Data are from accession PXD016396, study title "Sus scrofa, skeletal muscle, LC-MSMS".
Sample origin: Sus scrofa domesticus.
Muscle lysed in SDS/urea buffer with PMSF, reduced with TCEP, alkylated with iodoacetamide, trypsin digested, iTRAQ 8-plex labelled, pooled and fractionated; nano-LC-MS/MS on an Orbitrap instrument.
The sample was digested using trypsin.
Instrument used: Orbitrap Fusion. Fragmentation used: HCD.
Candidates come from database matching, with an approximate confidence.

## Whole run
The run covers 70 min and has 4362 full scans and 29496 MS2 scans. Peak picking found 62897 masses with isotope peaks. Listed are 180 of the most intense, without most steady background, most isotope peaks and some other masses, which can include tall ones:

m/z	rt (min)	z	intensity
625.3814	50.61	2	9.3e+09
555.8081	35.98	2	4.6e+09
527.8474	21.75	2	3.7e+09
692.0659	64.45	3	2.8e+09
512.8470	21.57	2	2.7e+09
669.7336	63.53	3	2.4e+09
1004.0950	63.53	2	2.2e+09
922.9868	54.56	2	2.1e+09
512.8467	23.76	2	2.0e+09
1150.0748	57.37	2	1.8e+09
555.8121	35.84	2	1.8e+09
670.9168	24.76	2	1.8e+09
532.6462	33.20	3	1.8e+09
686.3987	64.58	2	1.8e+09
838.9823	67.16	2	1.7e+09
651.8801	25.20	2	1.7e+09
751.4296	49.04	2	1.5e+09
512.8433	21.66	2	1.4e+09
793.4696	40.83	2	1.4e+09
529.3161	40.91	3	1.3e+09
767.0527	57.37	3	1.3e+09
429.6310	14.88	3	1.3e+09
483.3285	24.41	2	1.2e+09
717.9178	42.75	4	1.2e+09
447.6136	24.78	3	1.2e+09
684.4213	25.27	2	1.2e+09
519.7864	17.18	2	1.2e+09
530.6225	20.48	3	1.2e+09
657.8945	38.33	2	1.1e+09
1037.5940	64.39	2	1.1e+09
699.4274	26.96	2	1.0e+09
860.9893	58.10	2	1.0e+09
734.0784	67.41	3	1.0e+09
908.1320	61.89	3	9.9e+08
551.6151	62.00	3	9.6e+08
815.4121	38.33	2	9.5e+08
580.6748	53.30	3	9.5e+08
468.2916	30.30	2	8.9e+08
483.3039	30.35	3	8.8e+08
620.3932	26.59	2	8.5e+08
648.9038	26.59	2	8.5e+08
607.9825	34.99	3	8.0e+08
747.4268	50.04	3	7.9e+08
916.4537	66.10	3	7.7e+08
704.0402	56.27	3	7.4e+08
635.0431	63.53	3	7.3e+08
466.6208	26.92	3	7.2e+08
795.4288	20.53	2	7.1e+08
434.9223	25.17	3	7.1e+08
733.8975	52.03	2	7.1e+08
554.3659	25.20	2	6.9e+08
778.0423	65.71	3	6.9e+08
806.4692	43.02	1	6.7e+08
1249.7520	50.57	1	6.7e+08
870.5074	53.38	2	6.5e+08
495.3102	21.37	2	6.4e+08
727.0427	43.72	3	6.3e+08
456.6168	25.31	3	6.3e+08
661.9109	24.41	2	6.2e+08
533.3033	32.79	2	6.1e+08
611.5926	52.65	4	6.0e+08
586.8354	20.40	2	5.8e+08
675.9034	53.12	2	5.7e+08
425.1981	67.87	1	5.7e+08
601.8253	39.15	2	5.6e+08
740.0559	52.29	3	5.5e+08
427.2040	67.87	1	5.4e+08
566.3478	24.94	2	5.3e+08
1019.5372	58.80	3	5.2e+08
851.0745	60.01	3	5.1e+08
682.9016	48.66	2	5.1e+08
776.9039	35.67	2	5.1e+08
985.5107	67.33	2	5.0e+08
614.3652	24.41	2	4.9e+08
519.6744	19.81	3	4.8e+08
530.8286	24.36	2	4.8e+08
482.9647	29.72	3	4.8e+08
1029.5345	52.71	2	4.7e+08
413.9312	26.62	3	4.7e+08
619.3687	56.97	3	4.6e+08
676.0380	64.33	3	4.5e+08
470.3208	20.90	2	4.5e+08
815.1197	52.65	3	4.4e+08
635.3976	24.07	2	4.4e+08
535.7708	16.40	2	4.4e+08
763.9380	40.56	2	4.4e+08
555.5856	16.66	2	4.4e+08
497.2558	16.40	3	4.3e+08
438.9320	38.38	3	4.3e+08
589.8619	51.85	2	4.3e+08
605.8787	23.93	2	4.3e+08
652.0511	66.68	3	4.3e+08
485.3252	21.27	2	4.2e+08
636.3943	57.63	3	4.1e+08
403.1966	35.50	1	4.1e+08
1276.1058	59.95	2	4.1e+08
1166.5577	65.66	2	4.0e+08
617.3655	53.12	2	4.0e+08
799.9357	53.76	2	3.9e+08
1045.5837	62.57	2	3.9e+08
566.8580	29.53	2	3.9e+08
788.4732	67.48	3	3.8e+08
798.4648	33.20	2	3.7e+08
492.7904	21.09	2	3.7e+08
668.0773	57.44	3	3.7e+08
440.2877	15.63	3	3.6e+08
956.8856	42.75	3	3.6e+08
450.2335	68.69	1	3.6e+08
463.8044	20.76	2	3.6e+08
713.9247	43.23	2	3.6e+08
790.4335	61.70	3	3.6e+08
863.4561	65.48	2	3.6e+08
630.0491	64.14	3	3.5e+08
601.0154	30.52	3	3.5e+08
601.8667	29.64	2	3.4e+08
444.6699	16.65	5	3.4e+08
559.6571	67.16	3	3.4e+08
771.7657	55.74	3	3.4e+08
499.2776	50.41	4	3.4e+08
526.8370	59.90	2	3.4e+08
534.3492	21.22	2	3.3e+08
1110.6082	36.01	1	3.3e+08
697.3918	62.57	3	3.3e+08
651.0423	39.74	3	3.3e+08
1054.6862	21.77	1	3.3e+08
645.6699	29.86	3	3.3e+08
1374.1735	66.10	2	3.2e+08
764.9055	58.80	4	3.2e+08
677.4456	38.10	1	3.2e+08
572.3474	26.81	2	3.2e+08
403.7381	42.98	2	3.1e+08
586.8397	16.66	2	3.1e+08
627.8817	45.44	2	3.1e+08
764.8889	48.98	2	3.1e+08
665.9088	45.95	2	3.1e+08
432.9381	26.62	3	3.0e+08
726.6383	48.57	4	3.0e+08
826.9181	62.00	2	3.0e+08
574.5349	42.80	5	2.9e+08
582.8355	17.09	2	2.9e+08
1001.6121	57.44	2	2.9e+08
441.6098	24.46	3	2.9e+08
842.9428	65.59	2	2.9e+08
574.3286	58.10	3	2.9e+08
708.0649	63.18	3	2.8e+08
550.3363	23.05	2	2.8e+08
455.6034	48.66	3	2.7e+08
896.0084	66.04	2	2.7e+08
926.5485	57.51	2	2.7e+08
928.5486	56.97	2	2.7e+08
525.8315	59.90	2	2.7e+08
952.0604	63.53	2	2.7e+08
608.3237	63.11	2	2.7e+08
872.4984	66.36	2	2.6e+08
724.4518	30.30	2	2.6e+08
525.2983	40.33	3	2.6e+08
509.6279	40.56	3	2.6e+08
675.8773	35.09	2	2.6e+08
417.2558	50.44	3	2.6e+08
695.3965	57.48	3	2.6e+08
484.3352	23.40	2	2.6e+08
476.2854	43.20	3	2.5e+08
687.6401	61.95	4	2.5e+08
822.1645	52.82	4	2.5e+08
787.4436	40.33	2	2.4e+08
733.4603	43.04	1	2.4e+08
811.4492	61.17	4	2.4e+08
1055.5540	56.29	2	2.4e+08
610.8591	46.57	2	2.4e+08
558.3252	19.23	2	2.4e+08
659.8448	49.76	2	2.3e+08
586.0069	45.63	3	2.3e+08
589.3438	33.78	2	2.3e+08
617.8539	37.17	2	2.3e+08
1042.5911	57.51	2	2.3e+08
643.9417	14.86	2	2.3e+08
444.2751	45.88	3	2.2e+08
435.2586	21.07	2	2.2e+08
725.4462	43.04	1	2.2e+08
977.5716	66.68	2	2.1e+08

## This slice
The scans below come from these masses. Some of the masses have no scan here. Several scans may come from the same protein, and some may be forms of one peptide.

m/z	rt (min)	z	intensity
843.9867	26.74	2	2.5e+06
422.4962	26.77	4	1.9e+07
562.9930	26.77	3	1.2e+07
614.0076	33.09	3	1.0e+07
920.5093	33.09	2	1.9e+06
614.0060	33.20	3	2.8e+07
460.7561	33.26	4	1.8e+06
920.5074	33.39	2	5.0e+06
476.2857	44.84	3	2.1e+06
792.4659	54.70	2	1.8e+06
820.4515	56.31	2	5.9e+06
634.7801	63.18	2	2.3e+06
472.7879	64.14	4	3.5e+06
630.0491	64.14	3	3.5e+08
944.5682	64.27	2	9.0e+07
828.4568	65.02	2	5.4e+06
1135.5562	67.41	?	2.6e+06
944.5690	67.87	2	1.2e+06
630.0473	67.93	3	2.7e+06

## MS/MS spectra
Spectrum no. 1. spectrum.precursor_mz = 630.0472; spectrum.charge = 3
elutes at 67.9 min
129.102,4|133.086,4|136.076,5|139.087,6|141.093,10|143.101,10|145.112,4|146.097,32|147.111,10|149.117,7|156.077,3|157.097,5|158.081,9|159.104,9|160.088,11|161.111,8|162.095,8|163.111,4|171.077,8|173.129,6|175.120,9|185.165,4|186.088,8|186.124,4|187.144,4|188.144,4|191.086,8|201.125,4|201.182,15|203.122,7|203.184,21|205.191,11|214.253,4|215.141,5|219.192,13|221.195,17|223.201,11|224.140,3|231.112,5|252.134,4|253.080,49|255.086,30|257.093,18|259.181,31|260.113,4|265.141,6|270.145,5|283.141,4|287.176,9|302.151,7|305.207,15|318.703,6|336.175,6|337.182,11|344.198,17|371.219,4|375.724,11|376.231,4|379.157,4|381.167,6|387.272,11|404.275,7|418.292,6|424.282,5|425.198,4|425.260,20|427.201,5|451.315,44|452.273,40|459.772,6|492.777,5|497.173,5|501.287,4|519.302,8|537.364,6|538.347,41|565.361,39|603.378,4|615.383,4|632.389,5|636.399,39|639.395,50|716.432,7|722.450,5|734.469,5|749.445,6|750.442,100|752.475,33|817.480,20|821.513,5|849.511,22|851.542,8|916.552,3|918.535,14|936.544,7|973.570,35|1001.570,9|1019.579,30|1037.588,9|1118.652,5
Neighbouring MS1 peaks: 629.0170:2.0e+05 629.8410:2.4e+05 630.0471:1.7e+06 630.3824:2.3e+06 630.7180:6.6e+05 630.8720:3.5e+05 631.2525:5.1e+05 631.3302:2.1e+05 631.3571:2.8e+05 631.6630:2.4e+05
Call: (itraq8)-FLANVSTVLTSK(itraq8)
How sure: secure, 99%
Source protein: Hemoglobin subunit alpha (HBA, P01965) (or a close relative)
Peaks accounted for:
451.32: y1
538.35: y2
639.40: y3
752.48: y4
851.54: y5
565.36: b2
636.40: b3
750.44: b4
849.51: b5
936.54: b6
1037.59: b7
734.47: y4-18
918.54: b6-18
1019.58: b7-18
1118.65: b8-18
424.28: a1
537.36: a2
722.45: a4
821.51: a5

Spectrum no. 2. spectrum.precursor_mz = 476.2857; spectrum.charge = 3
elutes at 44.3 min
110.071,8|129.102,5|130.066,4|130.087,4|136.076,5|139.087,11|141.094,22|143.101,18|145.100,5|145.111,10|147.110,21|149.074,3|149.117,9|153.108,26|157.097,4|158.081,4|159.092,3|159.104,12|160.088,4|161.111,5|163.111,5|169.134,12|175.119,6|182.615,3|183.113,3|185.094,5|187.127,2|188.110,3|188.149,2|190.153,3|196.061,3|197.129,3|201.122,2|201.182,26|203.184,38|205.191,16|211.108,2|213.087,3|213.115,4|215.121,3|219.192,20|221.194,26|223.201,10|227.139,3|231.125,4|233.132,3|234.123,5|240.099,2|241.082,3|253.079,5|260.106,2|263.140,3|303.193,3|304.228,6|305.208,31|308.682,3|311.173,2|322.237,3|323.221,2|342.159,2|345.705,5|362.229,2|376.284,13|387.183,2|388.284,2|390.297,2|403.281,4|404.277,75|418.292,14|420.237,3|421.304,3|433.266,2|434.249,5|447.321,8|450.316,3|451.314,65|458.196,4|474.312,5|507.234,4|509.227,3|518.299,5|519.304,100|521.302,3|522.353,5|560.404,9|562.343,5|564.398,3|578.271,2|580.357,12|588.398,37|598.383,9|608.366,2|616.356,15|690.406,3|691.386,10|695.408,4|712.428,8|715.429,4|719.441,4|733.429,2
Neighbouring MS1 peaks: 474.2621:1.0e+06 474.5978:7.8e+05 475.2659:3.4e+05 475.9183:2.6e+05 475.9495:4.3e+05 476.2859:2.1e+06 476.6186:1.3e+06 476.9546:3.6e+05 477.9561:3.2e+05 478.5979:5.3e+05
Call: (itraq8)-VDPVNFK(itraq8)
How sure: secure, 99%
Source protein: Hemoglobin subunit alpha (HBA, P01965) (or a close relative)
Peaks accounted for:
451.31: y1
598.38: y2
712.43: y3
404.28: b1
519.30: b2
616.36: b3
715.43: b4
695.41: y3-17
376.28: a1
305.21: whole tag

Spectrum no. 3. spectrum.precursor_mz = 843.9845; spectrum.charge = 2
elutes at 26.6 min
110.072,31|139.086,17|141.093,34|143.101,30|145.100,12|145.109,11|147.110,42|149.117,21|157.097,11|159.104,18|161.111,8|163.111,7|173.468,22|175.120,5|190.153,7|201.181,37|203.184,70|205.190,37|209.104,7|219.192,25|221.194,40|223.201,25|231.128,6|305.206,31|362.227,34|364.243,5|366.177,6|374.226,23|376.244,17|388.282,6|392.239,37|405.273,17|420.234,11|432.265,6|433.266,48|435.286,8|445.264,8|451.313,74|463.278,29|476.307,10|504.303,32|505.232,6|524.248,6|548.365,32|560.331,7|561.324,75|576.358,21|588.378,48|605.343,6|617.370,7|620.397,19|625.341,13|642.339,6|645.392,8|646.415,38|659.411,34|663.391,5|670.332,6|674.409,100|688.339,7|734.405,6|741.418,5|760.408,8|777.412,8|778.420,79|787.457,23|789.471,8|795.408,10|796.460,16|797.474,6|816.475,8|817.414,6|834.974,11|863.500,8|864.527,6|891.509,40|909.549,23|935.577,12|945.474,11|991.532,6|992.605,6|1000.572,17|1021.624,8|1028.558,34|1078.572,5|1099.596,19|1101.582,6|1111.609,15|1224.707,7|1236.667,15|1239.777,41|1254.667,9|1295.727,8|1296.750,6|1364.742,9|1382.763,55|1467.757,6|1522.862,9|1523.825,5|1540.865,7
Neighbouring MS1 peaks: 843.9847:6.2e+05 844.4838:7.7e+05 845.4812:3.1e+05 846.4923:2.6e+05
Call: (itraq8)-SALSDLHAHK(itraq8)
How sure: secure, 99%
Source protein: Hemoglobin subunit alpha (HBA, P01965) (or a close relative)
Peaks accounted for:
451.31: y1
588.38: y2
659.41: y3
796.46: y4
909.55: y5
1111.61: y7
1224.71: y8
1295.73: y9
392.24: b1
463.28: b2
576.36: b3
663.39: b4
778.42: b5
891.51: b6
1028.56: b7
1099.60: b8
1236.67: b9
445.26: b2-18
645.39: b4-18
760.41: b5-18
364.24: a1
435.29: a2
548.37: a3
834.97: precursor-18^2+
366.18: int DLH
110.07: imm(H)

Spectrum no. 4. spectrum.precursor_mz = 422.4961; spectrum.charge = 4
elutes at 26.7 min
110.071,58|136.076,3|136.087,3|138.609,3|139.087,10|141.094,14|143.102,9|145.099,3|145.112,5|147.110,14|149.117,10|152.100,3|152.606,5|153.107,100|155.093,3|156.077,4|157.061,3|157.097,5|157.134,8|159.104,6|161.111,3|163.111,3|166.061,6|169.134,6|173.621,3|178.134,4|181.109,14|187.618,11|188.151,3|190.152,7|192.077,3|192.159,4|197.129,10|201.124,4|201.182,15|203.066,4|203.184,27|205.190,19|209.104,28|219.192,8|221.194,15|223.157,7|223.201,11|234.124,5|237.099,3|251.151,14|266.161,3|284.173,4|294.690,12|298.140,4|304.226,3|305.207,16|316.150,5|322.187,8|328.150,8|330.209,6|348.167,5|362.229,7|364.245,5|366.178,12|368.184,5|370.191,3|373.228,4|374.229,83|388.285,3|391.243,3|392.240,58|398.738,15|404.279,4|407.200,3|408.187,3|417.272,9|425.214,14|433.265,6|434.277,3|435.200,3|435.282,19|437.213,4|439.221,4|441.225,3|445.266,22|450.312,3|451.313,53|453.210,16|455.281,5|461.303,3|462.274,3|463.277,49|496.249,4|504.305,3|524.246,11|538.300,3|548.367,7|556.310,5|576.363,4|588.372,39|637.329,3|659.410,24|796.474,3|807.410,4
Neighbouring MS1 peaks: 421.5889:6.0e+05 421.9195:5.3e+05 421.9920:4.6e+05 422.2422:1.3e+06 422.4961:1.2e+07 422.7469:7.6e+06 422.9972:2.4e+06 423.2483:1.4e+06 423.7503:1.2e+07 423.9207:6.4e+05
Same neutral mass as scan 3, at another charge and at about the same time. The peaks in common include that scan's b1, b2, b3, y1, y2, y3 and y4.
Call: (itraq8)-SALSDLHAHK(itraq8)
How sure: secure, 99%
Source protein: Hemoglobin subunit alpha (HBA, P01965) (or a close relative)
Peaks accounted for:
451.31: y1
588.37: y2
294.69: y2^2+
659.41: y3
330.21: y3^2+
796.47: y4
398.74: y4^2+
266.16: y4^3+
455.28: y5^2+
556.31: y7^2+
392.24: b1
463.28: b2
576.36: b3
445.27: b2-18
364.25: a1
435.28: a2
548.37: a3
298.14: int LSD-18
316.15: int LSD
322.19: int LHA
366.18: int DLH
437.21: int DLHA
453.21: int SDLH
110.07: imm(H)

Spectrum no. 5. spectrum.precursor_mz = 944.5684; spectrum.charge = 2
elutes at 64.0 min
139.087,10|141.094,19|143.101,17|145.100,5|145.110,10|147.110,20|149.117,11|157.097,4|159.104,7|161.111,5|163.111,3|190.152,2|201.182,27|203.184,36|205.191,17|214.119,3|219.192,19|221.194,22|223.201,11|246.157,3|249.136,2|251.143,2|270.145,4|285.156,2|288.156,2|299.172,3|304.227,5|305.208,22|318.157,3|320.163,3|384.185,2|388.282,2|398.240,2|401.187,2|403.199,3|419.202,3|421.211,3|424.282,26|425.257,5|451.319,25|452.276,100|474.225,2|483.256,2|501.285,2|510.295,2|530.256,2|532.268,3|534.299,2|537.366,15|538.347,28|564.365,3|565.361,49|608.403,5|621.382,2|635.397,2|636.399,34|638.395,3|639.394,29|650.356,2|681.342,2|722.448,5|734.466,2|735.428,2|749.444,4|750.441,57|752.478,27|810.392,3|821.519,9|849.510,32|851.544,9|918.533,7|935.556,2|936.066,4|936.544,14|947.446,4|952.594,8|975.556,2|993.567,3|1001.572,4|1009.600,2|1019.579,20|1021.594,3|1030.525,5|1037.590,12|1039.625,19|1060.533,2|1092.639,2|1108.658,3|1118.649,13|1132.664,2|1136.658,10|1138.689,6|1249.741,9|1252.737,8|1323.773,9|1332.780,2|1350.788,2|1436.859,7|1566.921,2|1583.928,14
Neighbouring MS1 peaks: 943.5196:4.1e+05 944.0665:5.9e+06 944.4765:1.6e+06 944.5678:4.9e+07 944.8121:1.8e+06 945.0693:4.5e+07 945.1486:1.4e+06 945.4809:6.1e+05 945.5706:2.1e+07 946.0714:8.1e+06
Same neutral mass as scan 1, in a different charge state, but 4 min earlier. Shared peaks include scan 1's b5, b6, b7, y1, y2, y3, y4 and y5.
Call: (itraq8)-FLANVSTVLTSK(itraq8)
How sure: secure, 99%
Source protein: Hemoglobin subunit alpha (HBA, P01965) (or a close relative)
Peaks accounted for:
451.32: y1
538.35: y2
639.39: y3
752.48: y4
851.54: y5
952.59: y6
1039.63: y7
1138.69: y8
1252.74: y9
1323.77: y10
1436.86: y11
452.28: b1
565.36: b2
636.40: b3
750.44: b4
849.51: b5
936.54: b6
1037.59: b7
1136.66: b8
1249.74: b9
1350.79: b10
621.38: y3-18
734.47: y4-18
918.53: b6-18
1019.58: b7-18
1118.65: b8-18
1332.78: b10-18
424.28: a1
537.37: a2
608.40: a3
722.45: a4
821.52: a5
1009.60: a7
1108.66: a8
935.56: precursor-18^2+
214.12: int NV
270.15: int VST-18
285.16: int ANV
288.16: int VST
299.17: int LAN
398.24: int LANV
936.07: precursor-18^2+ iso1

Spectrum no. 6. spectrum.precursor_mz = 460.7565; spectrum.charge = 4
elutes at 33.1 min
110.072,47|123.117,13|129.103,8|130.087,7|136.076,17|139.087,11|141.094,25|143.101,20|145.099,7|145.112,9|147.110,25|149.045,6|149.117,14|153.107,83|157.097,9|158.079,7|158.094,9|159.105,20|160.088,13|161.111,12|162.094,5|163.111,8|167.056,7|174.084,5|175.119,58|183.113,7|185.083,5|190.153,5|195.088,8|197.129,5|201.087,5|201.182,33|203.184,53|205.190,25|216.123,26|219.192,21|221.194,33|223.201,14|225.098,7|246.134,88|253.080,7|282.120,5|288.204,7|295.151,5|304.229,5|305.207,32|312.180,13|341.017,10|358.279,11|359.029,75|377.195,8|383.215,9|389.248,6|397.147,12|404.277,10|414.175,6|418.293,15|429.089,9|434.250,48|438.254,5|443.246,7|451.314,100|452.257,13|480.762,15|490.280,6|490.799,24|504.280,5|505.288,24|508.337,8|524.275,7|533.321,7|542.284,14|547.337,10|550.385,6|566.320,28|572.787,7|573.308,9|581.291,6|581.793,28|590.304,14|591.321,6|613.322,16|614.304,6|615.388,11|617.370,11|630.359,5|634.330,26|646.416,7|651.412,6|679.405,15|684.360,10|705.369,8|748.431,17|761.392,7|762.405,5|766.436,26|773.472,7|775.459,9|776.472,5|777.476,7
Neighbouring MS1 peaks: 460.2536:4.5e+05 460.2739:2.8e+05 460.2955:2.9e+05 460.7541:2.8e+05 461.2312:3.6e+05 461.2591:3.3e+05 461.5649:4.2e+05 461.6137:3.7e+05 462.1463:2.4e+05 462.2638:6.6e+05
Call: (itraq8)-FNLSHGSDQVK(itraq8)
How sure: secure, 99%
Source protein: Hemoglobin subunit alpha (HBA, P01965) (or a close relative)
Peaks accounted for:
451.31: y1
550.39: y2
566.32: b2
679.41: b3
766.44: b4
452.26: b5^2+
480.76: b6^2+
524.28: b7^2+
581.79: b8^2+
775.46: y4-18
748.43: b4-18
443.25: b5-18^2+
572.79: b8-18^2+
651.41: a3
282.12: int SHG
397.15: int HGSD
110.07: imm(H)

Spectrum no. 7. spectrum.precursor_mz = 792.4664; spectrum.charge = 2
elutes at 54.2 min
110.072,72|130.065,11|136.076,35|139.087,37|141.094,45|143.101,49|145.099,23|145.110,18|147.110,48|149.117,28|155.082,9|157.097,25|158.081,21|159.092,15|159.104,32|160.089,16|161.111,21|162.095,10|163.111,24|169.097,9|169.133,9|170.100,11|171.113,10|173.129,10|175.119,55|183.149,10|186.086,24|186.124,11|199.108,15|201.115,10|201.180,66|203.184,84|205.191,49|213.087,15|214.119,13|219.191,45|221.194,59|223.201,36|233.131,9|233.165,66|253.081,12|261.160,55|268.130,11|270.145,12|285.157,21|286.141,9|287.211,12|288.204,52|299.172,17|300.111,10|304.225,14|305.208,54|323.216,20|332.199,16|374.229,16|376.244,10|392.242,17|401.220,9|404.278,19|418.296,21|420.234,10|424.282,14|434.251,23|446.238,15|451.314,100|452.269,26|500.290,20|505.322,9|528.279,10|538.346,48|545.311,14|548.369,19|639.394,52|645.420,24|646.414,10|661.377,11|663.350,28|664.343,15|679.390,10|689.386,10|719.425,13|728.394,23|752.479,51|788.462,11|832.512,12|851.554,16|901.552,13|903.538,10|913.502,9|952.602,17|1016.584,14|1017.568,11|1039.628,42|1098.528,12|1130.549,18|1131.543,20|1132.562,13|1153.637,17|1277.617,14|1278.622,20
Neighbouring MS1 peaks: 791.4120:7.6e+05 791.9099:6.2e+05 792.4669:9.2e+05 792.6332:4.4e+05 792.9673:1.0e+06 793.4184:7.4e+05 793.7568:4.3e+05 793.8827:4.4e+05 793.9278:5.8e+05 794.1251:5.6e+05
Relative to scan 1, this peptide measures about 304.20 Da lighter. Recurring here: that scan's y1, y2, y3, y4 and y5. Shifted by that mass: scan 1's b2 to 261.16, b3 to 332.20, b4 to 446.24, b5 to 545.31.
Call: FLANVSTVLTSK(itraq8)
How sure: secure, 99%
Source protein: Hemoglobin subunit alpha (HBA, P01965) (or a close relative)
Peaks accounted for:
451.31: y1
538.35: y2
639.39: y3
752.48: y4
851.55: y5
952.60: y6
1039.63: y7
261.16: b2
332.20: b3
446.24: b4
545.31: b5
528.28: b5-17
233.17: a2
285.16: int ANV
299.17: int LAN

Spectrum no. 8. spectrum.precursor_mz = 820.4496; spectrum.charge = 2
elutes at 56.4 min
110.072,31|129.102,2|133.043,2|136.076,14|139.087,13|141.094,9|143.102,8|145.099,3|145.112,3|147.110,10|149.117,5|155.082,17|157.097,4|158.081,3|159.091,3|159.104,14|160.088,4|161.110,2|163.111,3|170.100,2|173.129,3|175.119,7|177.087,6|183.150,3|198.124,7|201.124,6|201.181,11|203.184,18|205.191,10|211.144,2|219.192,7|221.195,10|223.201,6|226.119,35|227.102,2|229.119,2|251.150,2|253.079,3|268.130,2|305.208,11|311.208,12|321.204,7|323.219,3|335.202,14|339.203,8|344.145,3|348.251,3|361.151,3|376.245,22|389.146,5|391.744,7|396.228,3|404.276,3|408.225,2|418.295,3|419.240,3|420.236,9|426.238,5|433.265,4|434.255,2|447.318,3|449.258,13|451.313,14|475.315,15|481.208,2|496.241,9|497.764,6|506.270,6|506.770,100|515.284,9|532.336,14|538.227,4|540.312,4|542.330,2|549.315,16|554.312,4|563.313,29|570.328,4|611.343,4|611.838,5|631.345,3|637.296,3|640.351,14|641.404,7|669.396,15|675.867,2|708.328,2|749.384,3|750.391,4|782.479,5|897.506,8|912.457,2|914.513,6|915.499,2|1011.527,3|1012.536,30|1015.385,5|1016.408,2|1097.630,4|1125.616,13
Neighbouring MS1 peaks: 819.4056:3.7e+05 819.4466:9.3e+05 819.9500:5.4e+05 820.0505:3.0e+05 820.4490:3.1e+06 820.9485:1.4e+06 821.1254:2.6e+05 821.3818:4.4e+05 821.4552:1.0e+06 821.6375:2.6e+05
Call: (itraq8)-AVGHLDDLPGALSA
How sure: secure, 99%
Source protein: Hemoglobin subunit alpha (HBA, P01965) (or a close relative)
Peaks accounted for:
177.09: y2
515.28: y6
376.25: b1
475.32: b2
532.34: b3
669.40: b4
782.48: b5
897.51: b6
1012.54: b7
506.77: b7^2+
1125.62: b8
563.31: b8^2+
611.84: b9^2+
640.35: b10^2+
675.87: b11^2+
497.76: b7-18^2+
554.31: b8-18^2+
631.35: b10-18^2+
348.25: a1
447.32: a2
641.40: a4
129.10: int VG-28
155.08: int PG
157.10: int VG
173.13: int LS-28
183.15: int LP-28
201.12: int LS
211.14: int LP
226.12: int PGA
229.12: int LD
251.15: int HL
339.20: int LPGA
344.15: int LDD
110.07: imm(H)

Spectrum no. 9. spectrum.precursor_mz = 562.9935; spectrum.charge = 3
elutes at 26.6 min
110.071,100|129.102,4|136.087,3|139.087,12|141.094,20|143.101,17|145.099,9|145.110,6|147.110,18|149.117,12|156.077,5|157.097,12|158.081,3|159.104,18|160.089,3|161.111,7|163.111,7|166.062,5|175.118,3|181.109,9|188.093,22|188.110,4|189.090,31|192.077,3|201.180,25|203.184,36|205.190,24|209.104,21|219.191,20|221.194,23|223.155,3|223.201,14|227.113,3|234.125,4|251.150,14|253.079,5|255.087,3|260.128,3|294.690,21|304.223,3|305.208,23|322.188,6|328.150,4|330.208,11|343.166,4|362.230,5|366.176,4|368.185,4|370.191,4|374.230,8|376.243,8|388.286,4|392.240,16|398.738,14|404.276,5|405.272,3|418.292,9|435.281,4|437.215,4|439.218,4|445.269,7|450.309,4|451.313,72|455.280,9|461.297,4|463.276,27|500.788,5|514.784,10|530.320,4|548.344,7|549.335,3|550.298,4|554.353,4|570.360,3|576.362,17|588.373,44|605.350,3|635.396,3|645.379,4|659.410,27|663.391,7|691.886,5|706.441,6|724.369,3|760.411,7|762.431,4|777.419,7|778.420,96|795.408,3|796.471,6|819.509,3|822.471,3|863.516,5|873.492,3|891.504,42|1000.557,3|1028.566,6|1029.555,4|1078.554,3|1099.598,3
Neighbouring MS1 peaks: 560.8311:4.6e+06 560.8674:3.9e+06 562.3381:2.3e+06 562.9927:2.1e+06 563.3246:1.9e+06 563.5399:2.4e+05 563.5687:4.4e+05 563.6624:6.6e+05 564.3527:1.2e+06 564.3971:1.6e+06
Same neutral mass as scan 4, in a different charge state and at about the same time. Shared peaks include scan 4's y1, y2, y2^2+, y3, y3^2+, y4, y4^2+ and y5^2+.
Call: (itraq8)-SALSDLHAHK(itraq8)
How sure: secure, 99%
Source protein: Hemoglobin subunit alpha (HBA, P01965) (or a close relative)
Peaks accounted for:
451.31: y1
588.37: y2
294.69: y2^2+
659.41: y3
330.21: y3^2+
796.47: y4
398.74: y4^2+
455.28: y5^2+
392.24: b1
463.28: b2
576.36: b3
663.39: b4
778.42: b5
891.50: b6
1028.57: b7
514.78: b7^2+
1099.60: b8
550.30: b8^2+
570.36: y2-18
445.27: b2-18
645.38: b4-18
760.41: b5-18
873.49: b6-18
435.28: a2
635.40: a4
181.11: int HA-28
209.10: int HA
223.16: int LH-28
251.15: int LH
322.19: int LHA
366.18: int DLH
110.07: imm(H)

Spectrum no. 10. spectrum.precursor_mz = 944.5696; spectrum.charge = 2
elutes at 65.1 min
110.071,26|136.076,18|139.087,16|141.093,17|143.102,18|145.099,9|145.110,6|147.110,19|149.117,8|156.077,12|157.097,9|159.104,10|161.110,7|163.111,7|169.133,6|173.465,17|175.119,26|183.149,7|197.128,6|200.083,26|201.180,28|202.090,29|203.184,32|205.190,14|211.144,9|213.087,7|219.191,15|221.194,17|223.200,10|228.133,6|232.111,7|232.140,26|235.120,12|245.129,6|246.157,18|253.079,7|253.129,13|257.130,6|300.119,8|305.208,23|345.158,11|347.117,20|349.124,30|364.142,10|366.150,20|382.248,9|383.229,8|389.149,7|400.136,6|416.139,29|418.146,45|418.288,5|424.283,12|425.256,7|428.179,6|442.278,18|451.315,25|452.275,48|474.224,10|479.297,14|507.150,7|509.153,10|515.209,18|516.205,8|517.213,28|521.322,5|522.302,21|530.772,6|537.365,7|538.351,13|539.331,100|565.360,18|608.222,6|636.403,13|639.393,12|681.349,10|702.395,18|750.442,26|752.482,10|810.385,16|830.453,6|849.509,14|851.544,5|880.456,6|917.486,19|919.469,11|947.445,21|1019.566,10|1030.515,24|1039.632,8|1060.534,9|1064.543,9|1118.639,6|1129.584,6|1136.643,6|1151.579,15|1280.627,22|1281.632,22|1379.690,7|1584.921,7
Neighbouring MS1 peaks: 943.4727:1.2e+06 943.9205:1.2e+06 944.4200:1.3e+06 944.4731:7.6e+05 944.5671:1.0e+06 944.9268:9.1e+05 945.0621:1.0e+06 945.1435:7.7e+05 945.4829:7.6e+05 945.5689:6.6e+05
The same precursor as scan 5. The peaks in common include scan 5's b5, b8, y1, y2, y3, y4, y5 and y7.
Call: (itraq8)-FLANVSTVLTSK(itraq8)
How sure: secure, 99%
Source protein: Hemoglobin subunit alpha (HBA, P01965) (or a close relative)
Peaks accounted for:
451.32: y1
538.35: y2
639.39: y3
752.48: y4
851.54: y5
1039.63: y7
452.28: b1
565.36: b2
636.40: b3
750.44: b4
849.51: b5
1136.64: b8
521.32: y2-17
1019.57: b7-18
1118.64: b8-18
424.28: a1
537.37: a2

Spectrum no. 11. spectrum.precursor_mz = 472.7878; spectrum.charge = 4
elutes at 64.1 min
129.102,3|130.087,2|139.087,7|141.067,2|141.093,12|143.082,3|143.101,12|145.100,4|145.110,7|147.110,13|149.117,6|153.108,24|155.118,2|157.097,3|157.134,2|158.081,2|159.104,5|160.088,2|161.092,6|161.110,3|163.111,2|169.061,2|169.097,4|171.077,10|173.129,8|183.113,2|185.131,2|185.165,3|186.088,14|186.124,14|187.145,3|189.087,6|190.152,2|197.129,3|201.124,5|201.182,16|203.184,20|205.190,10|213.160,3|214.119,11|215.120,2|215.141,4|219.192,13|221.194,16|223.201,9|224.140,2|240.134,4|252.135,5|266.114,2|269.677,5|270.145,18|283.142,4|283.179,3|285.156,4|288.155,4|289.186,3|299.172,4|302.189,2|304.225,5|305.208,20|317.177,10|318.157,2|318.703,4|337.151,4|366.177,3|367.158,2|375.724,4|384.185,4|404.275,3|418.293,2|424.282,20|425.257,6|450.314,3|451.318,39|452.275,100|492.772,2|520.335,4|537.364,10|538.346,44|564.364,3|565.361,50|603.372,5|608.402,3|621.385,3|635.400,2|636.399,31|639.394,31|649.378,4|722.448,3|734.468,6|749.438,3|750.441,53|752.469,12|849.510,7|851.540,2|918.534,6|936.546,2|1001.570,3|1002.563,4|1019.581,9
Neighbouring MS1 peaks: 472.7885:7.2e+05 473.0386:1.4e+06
The same neutral mass as scan 5, in a different charge state and at about the same time. Recurring here: that scan's b4, b5, b6, y1, y2, y3, y4 and y5.
Call: (itraq8)-FLANVSTVLTSK(itraq8)
How sure: secure, 99%
Source protein: Hemoglobin subunit alpha (HBA, P01965) (or a close relative)
Peaks accounted for:
451.32: y1
538.35: y2
269.68: y2^2+
639.39: y3
752.47: y4
851.54: y5
452.28: b1
565.36: b2
636.40: b3
750.44: b4
849.51: b5
936.55: b6
520.34: y2-18
621.39: y3-18
734.47: y4-18
918.53: b6-18
1019.58: b7-18
424.28: a1
537.36: a2
608.40: a3
722.45: a4
161.09: int ST-28
171.08: int ST-18
173.13: int TV-28
183.11: int TV-18
185.17: int VL-28
186.09: int AN
186.12: int NV-28
189.09: int ST
201.12: int TV
213.16: int VL
214.12: int NV
270.15: int VST-18
285.16: int ANV
288.16: int VST
299.17: int LAN
215.12: int NV iso1

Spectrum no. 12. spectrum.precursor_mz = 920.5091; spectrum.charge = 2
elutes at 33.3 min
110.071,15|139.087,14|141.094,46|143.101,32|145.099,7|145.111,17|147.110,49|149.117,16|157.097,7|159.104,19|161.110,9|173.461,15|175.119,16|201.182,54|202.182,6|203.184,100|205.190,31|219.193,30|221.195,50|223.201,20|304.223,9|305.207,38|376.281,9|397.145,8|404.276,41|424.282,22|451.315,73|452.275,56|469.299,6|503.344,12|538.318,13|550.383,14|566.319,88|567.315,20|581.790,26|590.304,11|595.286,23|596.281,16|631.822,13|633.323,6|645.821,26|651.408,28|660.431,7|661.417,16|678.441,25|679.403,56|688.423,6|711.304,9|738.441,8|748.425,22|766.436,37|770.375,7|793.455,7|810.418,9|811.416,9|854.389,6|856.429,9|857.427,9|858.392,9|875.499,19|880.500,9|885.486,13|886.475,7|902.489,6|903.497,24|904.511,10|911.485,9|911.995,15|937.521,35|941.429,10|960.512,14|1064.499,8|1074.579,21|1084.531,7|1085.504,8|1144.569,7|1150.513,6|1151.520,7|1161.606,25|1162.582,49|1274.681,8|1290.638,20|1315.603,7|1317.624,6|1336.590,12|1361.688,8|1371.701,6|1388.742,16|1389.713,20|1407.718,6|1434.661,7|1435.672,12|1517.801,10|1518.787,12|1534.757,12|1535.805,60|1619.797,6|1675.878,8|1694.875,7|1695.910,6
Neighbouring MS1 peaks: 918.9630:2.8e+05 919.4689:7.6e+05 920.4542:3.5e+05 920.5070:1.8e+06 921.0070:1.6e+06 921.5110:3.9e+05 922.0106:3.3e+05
The same neutral mass as scan 6, in a different charge state and at about the same time. The peaks in common include scan 6's b2, b3, b4, b8^2+, y1 and y2.
Call: (itraq8)-FNLSHGSDQVK(itraq8)
How sure: secure, 99%
Source protein: Hemoglobin subunit alpha (HBA, P01965) (or a close relative)
Peaks accounted for:
451.32: y1
550.38: y2
678.44: y3
793.46: y4
880.50: y5
937.52: y6
1074.58: y7
1161.61: y8
1274.68: y9
1388.74: y10
452.28: b1
566.32: b2
679.40: b3
766.44: b4
903.50: b5
960.51: b6
1162.58: b8
581.79: b8^2+
1290.64: b9
645.82: b9^2+
1389.71: b10
660.43: y3-18
661.42: y3-17
748.43: b4-18
885.49: b5-18
886.48: b5-17
1144.57: b8-18
1371.70: b10-18
424.28: a1
538.32: a2
651.41: a3
738.44: a4
875.50: a5
912.00: precursor-17^2+
397.15: int HGSD
110.07: imm(H)

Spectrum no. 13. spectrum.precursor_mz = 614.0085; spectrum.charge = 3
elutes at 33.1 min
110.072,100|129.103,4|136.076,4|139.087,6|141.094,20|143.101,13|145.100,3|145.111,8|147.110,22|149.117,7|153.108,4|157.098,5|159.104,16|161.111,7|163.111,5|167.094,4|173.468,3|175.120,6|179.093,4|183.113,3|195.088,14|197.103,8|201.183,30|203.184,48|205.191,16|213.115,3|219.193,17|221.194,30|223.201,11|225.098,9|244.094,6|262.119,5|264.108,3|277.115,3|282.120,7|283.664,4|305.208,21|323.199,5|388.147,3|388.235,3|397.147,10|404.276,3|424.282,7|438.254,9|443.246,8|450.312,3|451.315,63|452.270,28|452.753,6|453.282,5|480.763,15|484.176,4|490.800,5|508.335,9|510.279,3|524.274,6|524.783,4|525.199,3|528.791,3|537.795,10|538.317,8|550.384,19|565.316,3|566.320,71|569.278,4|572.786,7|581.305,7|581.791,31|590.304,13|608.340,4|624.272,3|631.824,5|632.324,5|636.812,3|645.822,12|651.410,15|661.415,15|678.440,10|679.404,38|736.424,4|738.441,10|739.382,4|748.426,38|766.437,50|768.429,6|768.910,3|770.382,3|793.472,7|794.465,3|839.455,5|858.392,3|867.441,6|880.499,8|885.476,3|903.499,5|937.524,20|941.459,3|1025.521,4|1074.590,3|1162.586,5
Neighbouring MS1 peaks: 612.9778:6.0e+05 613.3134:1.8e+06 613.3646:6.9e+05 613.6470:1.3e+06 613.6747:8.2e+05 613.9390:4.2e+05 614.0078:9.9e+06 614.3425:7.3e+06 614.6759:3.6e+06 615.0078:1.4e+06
The same neutral mass as scan 12, in a different charge state and at about the same time. Recurring here: that scan's b9^2+, y1, y2, y3, y4, y5, y6 and y7.
Call: (itraq8)-FNLSHGSDQVK(itraq8)
How sure: secure, 99%
Source protein: Hemoglobin subunit alpha (HBA, P01965) (or a close relative)
Peaks accounted for:
451.32: y1
550.38: y2
678.44: y3
793.47: y4
880.50: y5
937.52: y6
1074.59: y7
537.80: y7^2+
581.31: y8^2+
566.32: b2
679.40: b3
766.44: b4
903.50: b5
480.76: b6^2+
524.27: b7^2+
1162.59: b8
581.79: b8^2+
645.82: b9^2+
661.42: y3-17
388.24: y4-18^2+
528.79: y7-18^2+
748.43: b4-18
885.48: b5-18
443.25: b5-18^2+
572.79: b8-18^2+
636.81: b9-18^2+
424.28: a1
651.41: a3
738.44: a4
608.34: precursor-17^3+
167.09: int HG-28
195.09: int HG
197.10: int SH-28
225.10: int SH
244.09: int DQ
264.11: int SHG-18
282.12: int SHG
388.15: int GSDQ
397.15: int HGSD
110.07: imm(H)

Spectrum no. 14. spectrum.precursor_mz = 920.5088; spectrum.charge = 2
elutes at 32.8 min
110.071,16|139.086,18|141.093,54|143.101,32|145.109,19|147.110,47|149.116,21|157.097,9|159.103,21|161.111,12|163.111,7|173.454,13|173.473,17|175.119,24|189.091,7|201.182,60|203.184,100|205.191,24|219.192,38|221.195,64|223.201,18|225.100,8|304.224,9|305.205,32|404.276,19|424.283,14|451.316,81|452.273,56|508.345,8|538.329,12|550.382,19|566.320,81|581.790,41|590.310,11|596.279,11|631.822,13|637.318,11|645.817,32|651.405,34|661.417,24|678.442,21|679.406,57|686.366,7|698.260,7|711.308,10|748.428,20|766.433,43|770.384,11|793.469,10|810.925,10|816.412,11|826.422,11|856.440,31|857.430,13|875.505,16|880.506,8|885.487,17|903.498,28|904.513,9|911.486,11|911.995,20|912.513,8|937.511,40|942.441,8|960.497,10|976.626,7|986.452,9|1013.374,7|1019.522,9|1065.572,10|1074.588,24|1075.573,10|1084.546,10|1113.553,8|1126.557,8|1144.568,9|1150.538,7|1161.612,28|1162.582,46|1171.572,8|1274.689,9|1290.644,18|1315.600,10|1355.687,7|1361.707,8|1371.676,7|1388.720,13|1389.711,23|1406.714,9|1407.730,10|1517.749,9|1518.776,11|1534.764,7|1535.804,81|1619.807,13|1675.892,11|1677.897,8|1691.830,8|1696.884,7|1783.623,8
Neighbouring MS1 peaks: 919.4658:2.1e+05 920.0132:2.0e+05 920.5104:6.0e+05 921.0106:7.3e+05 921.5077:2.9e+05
Same precursor as scan 12 and at about the same time. The peaks in common include that scan's y3, y4, y5, y6, y7, y8, y9 and y10.
Call: (itraq8)-FNLSHGSDQVK(itraq8)
How sure: secure, 99%
Source protein: Hemoglobin subunit alpha (HBA, P01965) (or a close relative)
Peaks accounted for:
451.32: y1
550.38: y2
678.44: y3
793.47: y4
880.51: y5
937.51: y6
1074.59: y7
1161.61: y8
1274.69: y9
1388.72: y10
452.27: b1
566.32: b2
679.41: b3
766.43: b4
903.50: b5
1162.58: b8
581.79: b8^2+
1290.64: b9
645.82: b9^2+
1389.71: b10
661.42: y3-17
686.37: y10-17^2+
748.43: b4-18
885.49: b5-18
1144.57: b8-18
637.32: b9-17^2+
1371.68: b10-18
424.28: a1
538.33: a2
651.41: a3
875.51: a5
1361.71: a10
912.00: precursor-17^2+
110.07: imm(H)

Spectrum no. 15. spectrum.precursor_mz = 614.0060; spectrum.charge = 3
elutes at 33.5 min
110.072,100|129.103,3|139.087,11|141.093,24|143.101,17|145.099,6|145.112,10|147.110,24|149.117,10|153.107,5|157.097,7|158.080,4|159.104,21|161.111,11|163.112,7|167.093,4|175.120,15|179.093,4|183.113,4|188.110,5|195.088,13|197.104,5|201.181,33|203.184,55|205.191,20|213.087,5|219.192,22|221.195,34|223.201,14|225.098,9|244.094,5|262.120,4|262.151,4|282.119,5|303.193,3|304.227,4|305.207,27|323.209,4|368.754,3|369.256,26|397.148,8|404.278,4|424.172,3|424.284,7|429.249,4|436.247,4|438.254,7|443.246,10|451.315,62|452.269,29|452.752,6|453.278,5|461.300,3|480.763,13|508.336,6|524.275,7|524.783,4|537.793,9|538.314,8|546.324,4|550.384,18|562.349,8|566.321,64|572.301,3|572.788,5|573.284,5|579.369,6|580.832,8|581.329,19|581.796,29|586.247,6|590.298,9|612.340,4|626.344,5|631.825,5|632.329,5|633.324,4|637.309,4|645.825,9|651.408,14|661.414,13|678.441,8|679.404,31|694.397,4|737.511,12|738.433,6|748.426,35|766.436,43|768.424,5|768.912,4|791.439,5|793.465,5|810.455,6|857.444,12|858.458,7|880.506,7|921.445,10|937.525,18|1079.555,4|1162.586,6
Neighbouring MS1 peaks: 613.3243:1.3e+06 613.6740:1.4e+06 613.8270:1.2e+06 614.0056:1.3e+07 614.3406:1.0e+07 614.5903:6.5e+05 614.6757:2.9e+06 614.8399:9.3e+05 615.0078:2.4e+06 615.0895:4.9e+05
The same neutral mass as scan 6, in a different charge state and at about the same time. Recurring here: that scan's b2, b3, b4, b6^2+, b7^2+, b8^2+, y1 and y2.
Call: (itraq8)-FNLSHGSDQVK(itraq8)
How sure: secure, 99%
Source protein: Hemoglobin subunit alpha (HBA, P01965) (or a close relative)
Peaks accounted for:
451.32: y1
550.38: y2
678.44: y3
793.47: y4
880.51: y5
937.53: y6
537.79: y7^2+
566.32: b2
679.40: b3
766.44: b4
480.76: b6^2+
524.28: b7^2+
1162.59: b8
581.80: b8^2+
645.83: b9^2+
661.41: y3-17
572.30: y8-18^2+
748.43: b4-18
443.25: b5-18^2+
572.79: b8-18^2+
573.28: b8-17^2+
637.31: b9-17^2+
424.28: a1
651.41: a3
167.09: int HG-28
195.09: int HG
197.10: int SH-28
225.10: int SH
244.09: int DQ
282.12: int SHG
397.15: int HGSD
110.07: imm(H)

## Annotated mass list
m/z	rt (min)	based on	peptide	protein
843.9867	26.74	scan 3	(itraq8)-SALSDLHAHK(itraq8)	HBA (or a close relative)
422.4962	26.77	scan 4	(itraq8)-SALSDLHAHK(itraq8)	HBA (or a close relative)
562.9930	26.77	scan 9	(itraq8)-SALSDLHAHK(itraq8)	HBA (or a close relative)
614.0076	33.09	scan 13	(itraq8)-FNLSHGSDQVK(itraq8)	HBA (or a close relative)
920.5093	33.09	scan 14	(itraq8)-FNLSHGSDQVK(itraq8)	HBA (or a close relative)
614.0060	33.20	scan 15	(itraq8)-FNLSHGSDQVK(itraq8)	HBA (or a close relative)
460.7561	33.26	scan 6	(itraq8)-FNLSHGSDQVK(itraq8)	HBA (or a close relative)
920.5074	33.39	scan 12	(itraq8)-FNLSHGSDQVK(itraq8)	HBA (or a close relative)
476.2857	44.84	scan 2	(itraq8)-VDPVNFK(itraq8)	HBA (or a close relative)
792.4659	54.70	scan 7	FLANVSTVLTSK(itraq8)	HBA (or a close relative)
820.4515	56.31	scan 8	(itraq8)-AVGHLDDLPGALSA	HBA (or a close relative)
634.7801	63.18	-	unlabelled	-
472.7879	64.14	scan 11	(itraq8)-FLANVSTVLTSK(itraq8)	HBA (or a close relative)
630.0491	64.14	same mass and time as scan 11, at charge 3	(itraq8)-FLANVSTVLTSK(itraq8)	HBA (or a close relative)
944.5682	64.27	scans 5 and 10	(itraq8)-FLANVSTVLTSK(itraq8)	HBA (or a close relative)
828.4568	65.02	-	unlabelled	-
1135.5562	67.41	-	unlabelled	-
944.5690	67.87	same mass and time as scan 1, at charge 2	(itraq8)-FLANVSTVLTSK(itraq8)	HBA (or a close relative)
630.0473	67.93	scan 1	(itraq8)-FLANVSTVLTSK(itraq8)	HBA (or a close relative)

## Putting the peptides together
- Scans 1, 2, 3, 4, 5, 6, 7, 8, 9, 10, 11, 12, 13, 14 and 15: 5 peptides of Hemoglobin subunit alpha (HBA, P01965). These scans cover residues 46-56, 69-90, 93-99 and 128-139 of its 141 residues. 1 of the peptides could also come from a close relative.